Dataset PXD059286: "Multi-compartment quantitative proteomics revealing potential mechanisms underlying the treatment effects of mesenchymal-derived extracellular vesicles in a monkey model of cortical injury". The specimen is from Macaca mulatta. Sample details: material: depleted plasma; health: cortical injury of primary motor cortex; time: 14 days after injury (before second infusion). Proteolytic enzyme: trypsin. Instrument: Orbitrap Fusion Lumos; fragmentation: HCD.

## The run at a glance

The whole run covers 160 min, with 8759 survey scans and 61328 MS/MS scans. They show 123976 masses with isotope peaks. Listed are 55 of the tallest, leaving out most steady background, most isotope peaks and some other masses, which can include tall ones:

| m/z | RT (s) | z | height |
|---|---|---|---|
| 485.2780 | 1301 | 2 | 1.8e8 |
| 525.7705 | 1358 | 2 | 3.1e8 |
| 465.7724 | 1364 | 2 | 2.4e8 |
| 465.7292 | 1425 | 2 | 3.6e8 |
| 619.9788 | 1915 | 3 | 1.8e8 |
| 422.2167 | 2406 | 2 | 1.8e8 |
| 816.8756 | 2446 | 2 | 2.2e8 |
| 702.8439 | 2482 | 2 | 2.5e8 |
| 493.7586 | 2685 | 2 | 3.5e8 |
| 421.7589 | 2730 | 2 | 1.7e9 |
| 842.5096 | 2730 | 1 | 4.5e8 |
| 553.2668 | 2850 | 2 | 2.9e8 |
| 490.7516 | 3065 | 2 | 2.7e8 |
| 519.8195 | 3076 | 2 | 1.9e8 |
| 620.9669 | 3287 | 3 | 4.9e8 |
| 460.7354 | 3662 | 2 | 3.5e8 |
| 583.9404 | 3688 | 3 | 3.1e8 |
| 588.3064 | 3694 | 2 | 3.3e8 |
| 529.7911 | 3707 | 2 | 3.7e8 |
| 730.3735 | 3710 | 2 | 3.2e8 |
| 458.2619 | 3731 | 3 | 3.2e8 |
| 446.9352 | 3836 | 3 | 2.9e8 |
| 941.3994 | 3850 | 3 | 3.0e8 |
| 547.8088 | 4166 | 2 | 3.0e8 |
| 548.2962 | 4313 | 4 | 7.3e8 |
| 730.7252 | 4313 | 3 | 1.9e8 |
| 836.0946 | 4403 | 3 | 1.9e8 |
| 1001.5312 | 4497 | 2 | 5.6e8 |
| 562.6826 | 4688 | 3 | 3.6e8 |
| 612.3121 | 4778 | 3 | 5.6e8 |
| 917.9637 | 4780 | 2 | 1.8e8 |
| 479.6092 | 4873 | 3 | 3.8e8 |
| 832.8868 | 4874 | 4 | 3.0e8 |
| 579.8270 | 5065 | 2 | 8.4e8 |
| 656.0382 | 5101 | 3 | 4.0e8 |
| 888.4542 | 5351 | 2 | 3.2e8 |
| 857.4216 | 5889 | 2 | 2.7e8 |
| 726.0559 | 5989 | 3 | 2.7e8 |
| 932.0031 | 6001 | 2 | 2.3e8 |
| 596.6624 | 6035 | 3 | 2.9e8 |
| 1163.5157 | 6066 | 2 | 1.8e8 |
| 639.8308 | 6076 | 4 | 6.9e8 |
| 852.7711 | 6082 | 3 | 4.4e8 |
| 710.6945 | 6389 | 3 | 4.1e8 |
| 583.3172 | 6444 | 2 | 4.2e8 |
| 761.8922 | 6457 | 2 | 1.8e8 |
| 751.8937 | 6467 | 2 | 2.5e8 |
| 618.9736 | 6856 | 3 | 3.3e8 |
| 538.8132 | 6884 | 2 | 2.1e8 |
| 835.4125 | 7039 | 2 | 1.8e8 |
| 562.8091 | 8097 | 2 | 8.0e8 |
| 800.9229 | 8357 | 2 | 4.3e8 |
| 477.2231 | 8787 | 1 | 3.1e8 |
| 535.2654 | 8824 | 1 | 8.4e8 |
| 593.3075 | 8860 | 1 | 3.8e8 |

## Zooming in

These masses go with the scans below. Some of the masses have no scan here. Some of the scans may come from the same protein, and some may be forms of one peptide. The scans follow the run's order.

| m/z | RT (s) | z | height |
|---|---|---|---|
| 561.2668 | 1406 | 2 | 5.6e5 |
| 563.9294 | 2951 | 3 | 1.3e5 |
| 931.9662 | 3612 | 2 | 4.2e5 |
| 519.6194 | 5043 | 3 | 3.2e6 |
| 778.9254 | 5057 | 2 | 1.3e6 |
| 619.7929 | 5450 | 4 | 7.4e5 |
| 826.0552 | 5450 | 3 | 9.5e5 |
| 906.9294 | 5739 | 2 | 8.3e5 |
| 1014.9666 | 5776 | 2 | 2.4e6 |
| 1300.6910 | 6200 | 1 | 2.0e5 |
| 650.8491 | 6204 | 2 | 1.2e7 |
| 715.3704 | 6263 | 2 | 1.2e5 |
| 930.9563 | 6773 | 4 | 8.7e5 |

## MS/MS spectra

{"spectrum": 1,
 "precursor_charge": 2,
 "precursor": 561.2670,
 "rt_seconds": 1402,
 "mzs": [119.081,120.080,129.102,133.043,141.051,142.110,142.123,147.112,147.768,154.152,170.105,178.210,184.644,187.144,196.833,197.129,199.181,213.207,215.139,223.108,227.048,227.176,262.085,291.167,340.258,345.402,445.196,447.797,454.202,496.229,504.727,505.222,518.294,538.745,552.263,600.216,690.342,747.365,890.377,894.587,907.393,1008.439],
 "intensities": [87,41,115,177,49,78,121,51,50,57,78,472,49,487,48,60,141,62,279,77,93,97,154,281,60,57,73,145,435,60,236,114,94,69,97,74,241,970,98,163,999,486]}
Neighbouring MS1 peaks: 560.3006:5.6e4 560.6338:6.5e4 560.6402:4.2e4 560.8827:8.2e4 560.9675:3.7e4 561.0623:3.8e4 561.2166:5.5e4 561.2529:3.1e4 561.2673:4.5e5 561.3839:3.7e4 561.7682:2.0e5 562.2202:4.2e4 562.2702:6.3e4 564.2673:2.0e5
ID: ITC[Carbamidomethyl]GGDNIGSK (98%)
From: Anti-quaternary epitope monoclonal antibody light chain (F1D888)
Peak assignments: y9+ 907.393; y8+ 747.365; a2+ 187.144; y10+ 1008.439; y9++ 454.202; y3+ 291.167; b2+ 215.139; y7+ 690.342; y10++ 504.727; immonium C(cam) 133.043; TC[Carbamidomethyl] internal 262.085; y1-H2O+ 129.102; y9-NH3+ 890.377; p-H2O++ 552.263; y5+ 518.294; y9-H2O++ 445.196; b2-H2O+ 197.129; y1+ 147.112

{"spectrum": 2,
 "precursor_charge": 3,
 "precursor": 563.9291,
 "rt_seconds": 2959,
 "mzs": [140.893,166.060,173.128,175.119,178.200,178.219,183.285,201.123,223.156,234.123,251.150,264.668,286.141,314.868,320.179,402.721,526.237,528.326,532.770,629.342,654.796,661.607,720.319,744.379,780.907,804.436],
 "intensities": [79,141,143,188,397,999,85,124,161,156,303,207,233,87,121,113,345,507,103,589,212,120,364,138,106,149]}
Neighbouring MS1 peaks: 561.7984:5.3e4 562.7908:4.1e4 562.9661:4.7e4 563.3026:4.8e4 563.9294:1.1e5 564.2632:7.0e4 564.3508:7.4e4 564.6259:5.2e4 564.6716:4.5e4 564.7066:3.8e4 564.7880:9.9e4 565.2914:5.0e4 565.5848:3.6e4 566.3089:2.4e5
ID: LHMDEMEFEPKQR (99%)
From: Vascular cell adhesion protein 1 (VCAM1, F6W7X9)
Peak assignments: y4+ 528.326; y11++ 720.319; y12+++ 526.237; b2+ 251.150; y10++ 654.796; y4++ 264.668; y1+ 175.119; a2+ 223.156; y6+ 804.436; y5-H2O++ 320.179; y6++ 402.721

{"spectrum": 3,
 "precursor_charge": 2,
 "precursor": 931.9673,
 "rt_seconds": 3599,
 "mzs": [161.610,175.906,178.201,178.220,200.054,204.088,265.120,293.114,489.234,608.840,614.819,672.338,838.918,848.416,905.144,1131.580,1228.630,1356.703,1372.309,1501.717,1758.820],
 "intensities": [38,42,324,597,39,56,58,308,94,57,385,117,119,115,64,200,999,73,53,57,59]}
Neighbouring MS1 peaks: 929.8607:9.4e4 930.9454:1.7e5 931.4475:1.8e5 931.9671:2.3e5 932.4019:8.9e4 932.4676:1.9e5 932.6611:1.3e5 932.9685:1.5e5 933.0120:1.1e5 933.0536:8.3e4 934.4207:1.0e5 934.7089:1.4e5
ID: YELTQPPSVSAASGQTAR (90%)
From: a variant or close relative of Anti-quaternary epitope monoclonal antibody light chain (F1D888)
Peak assignments: y13+ 1228.630; y13++ 614.819; b2+ 293.114; y12+ 1131.580; y7-H2O+ 672.338; b4-H2O+ 489.234; a2+ 265.120

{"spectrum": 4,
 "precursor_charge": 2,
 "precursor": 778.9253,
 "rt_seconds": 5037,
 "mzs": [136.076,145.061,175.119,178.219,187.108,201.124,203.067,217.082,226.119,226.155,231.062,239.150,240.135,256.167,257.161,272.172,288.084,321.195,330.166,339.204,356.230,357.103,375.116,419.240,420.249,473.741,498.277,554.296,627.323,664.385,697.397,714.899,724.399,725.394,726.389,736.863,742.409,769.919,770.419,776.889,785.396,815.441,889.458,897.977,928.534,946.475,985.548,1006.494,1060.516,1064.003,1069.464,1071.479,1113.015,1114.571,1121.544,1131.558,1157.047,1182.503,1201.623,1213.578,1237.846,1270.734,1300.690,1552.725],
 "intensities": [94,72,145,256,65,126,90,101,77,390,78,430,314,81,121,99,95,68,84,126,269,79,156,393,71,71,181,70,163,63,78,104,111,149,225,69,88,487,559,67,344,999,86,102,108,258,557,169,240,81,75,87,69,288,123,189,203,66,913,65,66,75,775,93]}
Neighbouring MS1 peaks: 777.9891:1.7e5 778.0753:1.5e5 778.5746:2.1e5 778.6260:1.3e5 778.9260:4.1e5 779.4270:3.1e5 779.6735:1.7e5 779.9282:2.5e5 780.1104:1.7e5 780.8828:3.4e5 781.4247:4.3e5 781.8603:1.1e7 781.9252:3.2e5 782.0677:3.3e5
ID: QKVSEGLPALDFPR (99%)
From: Complement component C9 (C9, F7GRY2)
Peak assignments: y7+ 815.441; y11+ 1201.623; y12+ 1300.690; p-NH3++ 770.419; y9+ 985.548; p-H2O++ 769.919; b2-H2O+ 239.150; y3+ 419.240; b2-NH3+ 240.135; b3+ 356.230; y1+ 175.119; b3-NH3+ 339.204; b2+ 257.161; b7-H2O+ 724.399; y8+ 928.534; y13++ 714.899; SE internal 217.082; y2+ 272.172; b7+ 742.409; b5-H2O+ 554.296; VS internal 187.108

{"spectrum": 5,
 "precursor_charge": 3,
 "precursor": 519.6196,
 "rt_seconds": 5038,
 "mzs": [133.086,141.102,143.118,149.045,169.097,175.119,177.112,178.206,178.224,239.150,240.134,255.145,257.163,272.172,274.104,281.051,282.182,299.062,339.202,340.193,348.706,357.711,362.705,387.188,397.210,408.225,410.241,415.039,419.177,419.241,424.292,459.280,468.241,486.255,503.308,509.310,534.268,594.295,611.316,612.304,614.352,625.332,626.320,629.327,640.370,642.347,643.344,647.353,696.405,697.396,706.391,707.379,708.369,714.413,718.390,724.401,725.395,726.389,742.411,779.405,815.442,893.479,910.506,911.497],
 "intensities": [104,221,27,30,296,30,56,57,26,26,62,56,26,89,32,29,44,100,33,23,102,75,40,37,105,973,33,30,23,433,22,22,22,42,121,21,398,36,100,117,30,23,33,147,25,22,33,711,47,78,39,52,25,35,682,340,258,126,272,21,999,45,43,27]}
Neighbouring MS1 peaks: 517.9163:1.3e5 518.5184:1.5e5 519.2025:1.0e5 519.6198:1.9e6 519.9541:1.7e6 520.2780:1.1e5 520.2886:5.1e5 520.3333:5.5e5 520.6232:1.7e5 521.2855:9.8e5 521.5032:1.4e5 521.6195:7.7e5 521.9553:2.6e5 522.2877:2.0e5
The same neutral mass as scan 4, at another charge and at about the same time. The peaks in common include scan 4's b2+, b7+, y1+, y2+, y3+ and y7+.
ID: QKVSEGLPALDFPR (99%)
From: Complement component C9 (C9, F7GRY2)
Peak assignments: y7+ 815.442; y7++ 408.225; y5+ 647.353; y6+ 718.390; y3+ 419.241; y4+ 534.268; b7-H2O+ 724.401; PA internal 169.097; b7+ 742.411; PA-CO internal 141.102; b6+ 629.327; b6-NH3+ 612.304; EGLP internal 397.210; b6-H2O+ 611.316; y2+ 272.172; b2-NH3+ 240.134; y2-NH3+ 255.145; b9-NH3+ 893.479; LPA internal 282.182; b9+ 910.506; b7-H2O++ 362.705; y13-NH3++ 706.391; SEGL internal 387.188; a7+ 714.413; b3-NH3+ 339.202; b12++ 643.344; SEG internal 274.104; y1+ 175.119; y8-NH3+ 911.497; b2+ 257.163; b2-H2O+ 239.150

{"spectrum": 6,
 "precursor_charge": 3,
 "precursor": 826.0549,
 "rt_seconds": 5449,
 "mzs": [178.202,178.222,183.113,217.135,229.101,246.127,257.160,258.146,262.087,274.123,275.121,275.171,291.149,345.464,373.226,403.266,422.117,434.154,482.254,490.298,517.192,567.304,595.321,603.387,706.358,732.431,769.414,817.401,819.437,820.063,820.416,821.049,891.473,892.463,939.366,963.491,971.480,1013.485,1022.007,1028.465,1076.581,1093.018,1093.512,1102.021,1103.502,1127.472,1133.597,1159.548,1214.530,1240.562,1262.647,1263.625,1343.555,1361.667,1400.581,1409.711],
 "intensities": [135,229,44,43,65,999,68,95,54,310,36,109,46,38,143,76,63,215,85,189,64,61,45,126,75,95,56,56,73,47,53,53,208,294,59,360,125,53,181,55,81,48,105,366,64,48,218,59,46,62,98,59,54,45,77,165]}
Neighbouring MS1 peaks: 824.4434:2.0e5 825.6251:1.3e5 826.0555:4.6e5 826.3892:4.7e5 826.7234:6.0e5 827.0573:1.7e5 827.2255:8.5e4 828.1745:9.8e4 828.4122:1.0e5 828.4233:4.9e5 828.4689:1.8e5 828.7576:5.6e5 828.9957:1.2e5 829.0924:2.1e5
ID: C[Carbamidomethyl]LC[Carbamidomethyl]TC[Carbamidomethyl]PFKFEGIAC[Carbamidomethyl]EISKQK (99%)
From: Complement component C9 (C9, F7GRY2)
Peak assignments: a2+ 246.127; y18++ 1102.021; y8+ 963.491; b2+ 274.123; y7+ 892.463; y10+ 1133.597; b3+ 434.154; y15++ 891.473; y4+ 490.298; y17++ 1022.007; y12+ 1409.711; PFK internal 373.226; y5+ 603.387; y16++ 971.480; y2+ 275.171; y18-NH3++ 1093.512; y11+ 1262.647; y6+ 732.431; y2-NH3+ 258.146; y8++ 482.254; y9+ 1076.581; b11+ 1400.581; y3+ 403.266; PFKFEG internal 706.358; y2-H2O+ 257.160; b4-H2O+ 517.192; C[Carbamidomethyl]TC[Carbamidomethyl] internal 422.117; y10++ 567.304; b7+ 939.366; y13++ 769.414; C[Carbamidomethyl]T internal 262.087; b10+ 1343.555; y17-NH3++ 1013.485; y18-H2O++ 1093.018; p-H2O+++ 820.063; b9+ 1214.530

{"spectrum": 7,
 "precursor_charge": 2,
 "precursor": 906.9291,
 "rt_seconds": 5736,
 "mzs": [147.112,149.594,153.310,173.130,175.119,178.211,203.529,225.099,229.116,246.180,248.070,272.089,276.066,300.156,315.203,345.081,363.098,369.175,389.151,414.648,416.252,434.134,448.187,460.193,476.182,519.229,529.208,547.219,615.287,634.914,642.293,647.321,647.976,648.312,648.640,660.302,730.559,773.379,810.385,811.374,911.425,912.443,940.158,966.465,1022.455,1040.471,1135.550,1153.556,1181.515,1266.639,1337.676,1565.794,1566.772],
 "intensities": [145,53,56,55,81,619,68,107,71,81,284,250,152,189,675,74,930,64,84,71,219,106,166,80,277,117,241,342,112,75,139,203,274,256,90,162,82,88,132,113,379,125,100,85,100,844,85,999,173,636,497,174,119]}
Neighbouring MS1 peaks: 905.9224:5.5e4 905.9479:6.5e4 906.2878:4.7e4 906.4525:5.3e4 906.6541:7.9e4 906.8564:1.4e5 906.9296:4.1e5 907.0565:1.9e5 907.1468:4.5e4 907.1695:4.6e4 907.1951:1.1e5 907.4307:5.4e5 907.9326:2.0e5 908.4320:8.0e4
ID: SC[Carbamidomethyl]DLALLETYC[Carbamidomethyl]ATPAK (99%)
From: Insulin-like growth factor 2 (IGF2, A0A5F8AD35)
Peak assignments: y10+ 1153.556; b3+ 363.098; y9+ 1040.471; y3+ 315.203; y11+ 1266.639; y12+ 1337.676; y8+ 911.425; b5+ 547.219; b2+ 248.070; b4+ 476.182; b5-H2O+ 529.208; y4+ 416.252; y6+ 647.321; DLA internal 300.156; y14+ 1565.794; a4+ 448.187; b6+ 660.302; C[Carbamidomethyl]D internal 276.066; y1+ 147.112; b6-H2O+ 642.293; y7+ 810.385; y9-H2O+ 1022.455; b7+ 773.379; y10-H2O+ 1135.550; C[Carbamidomethyl]DL internal 389.151; DL internal 229.116

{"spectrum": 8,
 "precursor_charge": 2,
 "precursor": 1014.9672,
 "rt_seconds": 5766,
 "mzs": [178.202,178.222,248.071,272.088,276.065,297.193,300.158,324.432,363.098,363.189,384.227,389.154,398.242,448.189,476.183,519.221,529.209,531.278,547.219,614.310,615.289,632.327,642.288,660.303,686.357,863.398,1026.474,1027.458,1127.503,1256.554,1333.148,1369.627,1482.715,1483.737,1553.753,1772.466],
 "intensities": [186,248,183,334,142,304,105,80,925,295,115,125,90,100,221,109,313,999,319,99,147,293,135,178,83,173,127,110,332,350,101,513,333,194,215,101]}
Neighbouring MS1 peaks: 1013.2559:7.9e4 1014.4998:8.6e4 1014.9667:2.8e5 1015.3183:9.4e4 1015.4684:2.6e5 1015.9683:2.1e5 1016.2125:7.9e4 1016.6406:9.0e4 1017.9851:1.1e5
Compared with scan 7, the neutral mass is about 216.08 Da heavier. Recurring here: scan 7's b2+, b3+, b4+, b5+ and b6+. Shifted by that mass: that scan's y1+ to 363.189 (y3+ here), y3+ to 531.278 (y5+ here), y4+ to 632.327 (y6+ here), y6+ to 863.398 (y8+ here), y8+ to 1127.503 (y10+ here).
ID: SC[Carbamidomethyl]DLALLETYC[Carbamidomethyl]ATPAKSE (99%)
From: Insulin-like growth factor 2 (IGF2, A0A5F8AD35)
Peak assignments: y5+ 531.278; b3+ 363.098; y12+ 1369.627; y11+ 1256.554; y13+ 1482.715; y10+ 1127.503; b5+ 547.219; b5-H2O+ 529.209; PAK internal 297.193; y3+ 363.189; y6+ 632.327; b4+ 476.183; y14+ 1553.753; b2+ 248.071; b6+ 660.303; y8+ 863.398; C[Carbamidomethyl]D internal 276.065; b6-H2O+ 642.288; PAKS internal 384.227; a5+ 519.221; DLA internal 300.158; a4+ 448.189; y6-H2O+ 614.310; TPAK internal 398.242

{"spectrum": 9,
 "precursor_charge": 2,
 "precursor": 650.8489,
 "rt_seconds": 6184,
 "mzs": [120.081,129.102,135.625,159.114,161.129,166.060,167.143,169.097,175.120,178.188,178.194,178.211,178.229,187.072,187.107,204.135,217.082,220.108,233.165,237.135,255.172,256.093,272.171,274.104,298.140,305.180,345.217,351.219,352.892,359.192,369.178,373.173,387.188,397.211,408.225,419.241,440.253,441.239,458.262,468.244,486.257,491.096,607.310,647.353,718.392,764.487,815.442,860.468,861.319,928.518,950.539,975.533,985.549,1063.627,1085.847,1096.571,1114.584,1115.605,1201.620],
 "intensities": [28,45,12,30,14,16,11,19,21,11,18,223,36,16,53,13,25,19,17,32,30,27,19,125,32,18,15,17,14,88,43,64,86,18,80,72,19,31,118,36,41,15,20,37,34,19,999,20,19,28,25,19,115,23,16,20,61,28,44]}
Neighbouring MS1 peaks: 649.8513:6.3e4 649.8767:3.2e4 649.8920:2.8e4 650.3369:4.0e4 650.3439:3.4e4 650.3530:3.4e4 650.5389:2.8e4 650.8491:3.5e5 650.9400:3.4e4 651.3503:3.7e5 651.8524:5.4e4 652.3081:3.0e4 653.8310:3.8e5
Relative to scan 4, this peptide measures about 256.15 Da lighter. Recurring here: that scan's y1+, y2+, y3+, y7+, y8+, y9+ and y11+. Shifted by that mass: scan 4's b7+ to 486.257 (b5+ here).
ID: VSEGLPALDFPR (99%)
From: Complement component C9 (C9, F7GRY2)
Peak assignments: y7+ 815.442; SEG internal 274.104; a5+ 458.262; y9+ 985.549; SEGL internal 387.188; y7++ 408.225; y3+ 419.241; b4+ 373.173; y10+ 1114.584; b2+ 187.107; y11+ 1201.620; b5+ 486.257; y5+ 647.353; b5-H2O+ 468.244; y6+ 718.392; b3-H2O+ 298.140; a2+ 159.114; immonium F 120.081; y8+ 928.518; SEG-H2O internal 256.093; SE internal 217.082; y1+ 175.120; y10-H2O+ 1096.571; b2-H2O+ 169.097; y2+ 272.171; EGLP internal 397.211; EG internal 187.072

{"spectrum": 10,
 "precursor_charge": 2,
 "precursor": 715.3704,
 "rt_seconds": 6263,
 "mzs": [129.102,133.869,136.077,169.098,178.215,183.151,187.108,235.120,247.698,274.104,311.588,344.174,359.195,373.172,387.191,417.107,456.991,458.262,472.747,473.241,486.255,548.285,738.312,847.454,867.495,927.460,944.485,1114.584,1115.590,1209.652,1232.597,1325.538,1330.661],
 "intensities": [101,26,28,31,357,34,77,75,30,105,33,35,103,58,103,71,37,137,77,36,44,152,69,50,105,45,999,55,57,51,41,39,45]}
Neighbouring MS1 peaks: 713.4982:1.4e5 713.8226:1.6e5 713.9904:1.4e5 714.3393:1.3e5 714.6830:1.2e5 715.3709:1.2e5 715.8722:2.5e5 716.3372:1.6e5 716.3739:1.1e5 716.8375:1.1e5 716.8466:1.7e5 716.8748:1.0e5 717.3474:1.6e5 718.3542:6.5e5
Relative to scan 9, the neutral mass is about 129.04 Da heavier. The peaks in common include that scan's b2+, b4+ and b5+. Moved by the same mass, divided by the ion's charge: scan 9's y3+ to 548.285 (y4+ here), y7+ to 944.485 (y8+ here), y7++ to 472.747 (y8++ here), y9+ to 1114.584 (y10+ here), y11+ to 1330.661 (y12+ here).
ID: VSEGLPALDFPRE (99%)
From: Complement component C9 (C9, F7GRY2)
Peak assignments: y8+ 944.485; y4+ 548.285; a5+ 458.262; SEG internal 274.104; SEGL internal 387.191; y8++ 472.747; b2+ 187.108; b4+ 373.172; y10+ M+1 1115.590; y10+ 1114.584; y12+ 1330.661; y8-NH3+ 927.460; b5+ 486.255; LDFP internal 473.241; b2-H2O+ 169.098

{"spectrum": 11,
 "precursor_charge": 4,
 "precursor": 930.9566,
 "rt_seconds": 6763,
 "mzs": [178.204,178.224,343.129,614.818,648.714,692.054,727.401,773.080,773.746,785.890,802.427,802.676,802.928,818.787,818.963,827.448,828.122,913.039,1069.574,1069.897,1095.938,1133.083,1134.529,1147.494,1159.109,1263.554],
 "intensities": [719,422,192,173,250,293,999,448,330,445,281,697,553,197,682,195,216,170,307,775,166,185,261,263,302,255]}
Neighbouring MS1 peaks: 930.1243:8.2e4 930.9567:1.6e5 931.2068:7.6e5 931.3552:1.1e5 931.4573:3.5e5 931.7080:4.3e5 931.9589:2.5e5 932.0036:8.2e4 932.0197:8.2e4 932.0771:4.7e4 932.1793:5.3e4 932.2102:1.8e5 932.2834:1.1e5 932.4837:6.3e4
ID: none found

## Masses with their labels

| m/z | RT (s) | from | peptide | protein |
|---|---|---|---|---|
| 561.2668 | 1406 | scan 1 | ITC[Carbamidomethyl]GGDNIGSK | Anti-quaternary epitope monoclonal antibody light chain (F1D888) |
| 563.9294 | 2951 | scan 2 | LHMDEMEFEPKQR | VCAM1 |
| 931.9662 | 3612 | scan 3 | YELTQPPSVSAASGQTAR | a variant or close relative of Anti-quaternary epitope monoclonal antibody light chain (F1D888) |
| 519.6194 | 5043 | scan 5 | QKVSEGLPALDFPR | Complement component C9 (F7GRY2) |
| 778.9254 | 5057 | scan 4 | QKVSEGLPALDFPR | Complement component C9 (F7GRY2) |
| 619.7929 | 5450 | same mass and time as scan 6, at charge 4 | C[Carbamidomethyl]LC[Carbamidomethyl]TC[Carbamidomethyl]PFKFEGIAC[Carbamidomethyl]EISKQK | Complement component C9 (F7GRY2) |
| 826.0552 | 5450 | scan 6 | C[Carbamidomethyl]LC[Carbamidomethyl]TC[Carbamidomethyl]PFKFEGIAC[Carbamidomethyl]EISKQK | Complement component C9 (F7GRY2) |
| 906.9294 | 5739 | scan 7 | SC[Carbamidomethyl]DLALLETYC[Carbamidomethyl]ATPAK | IGF2 |
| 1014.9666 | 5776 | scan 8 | SC[Carbamidomethyl]DLALLETYC[Carbamidomethyl]ATPAKSE | IGF2 |
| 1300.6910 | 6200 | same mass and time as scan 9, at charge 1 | VSEGLPALDFPR | Complement component C9 (F7GRY2) |
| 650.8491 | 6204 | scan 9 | VSEGLPALDFPR | Complement component C9 (F7GRY2) |
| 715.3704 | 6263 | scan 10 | VSEGLPALDFPRE | Complement component C9 (F7GRY2) |
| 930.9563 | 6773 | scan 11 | unassigned | - |

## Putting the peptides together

- Scans 1 and 3: 2 peptides of Anti-quaternary epitope monoclonal antibody light chain (F1D888) or of its close relatives.
- Scans 4, 5, 6, 9 and 10: 4 peptides of Complement component C9 (C9, F7GRY2). These scans cover residues 528-560 of its 561 residues.
- Scans 7 and 8: 2 peptides of Insulin-like growth factor 2 (IGF2, A0A5F8AD35). These scans cover residues 138-155 of its 244 residues.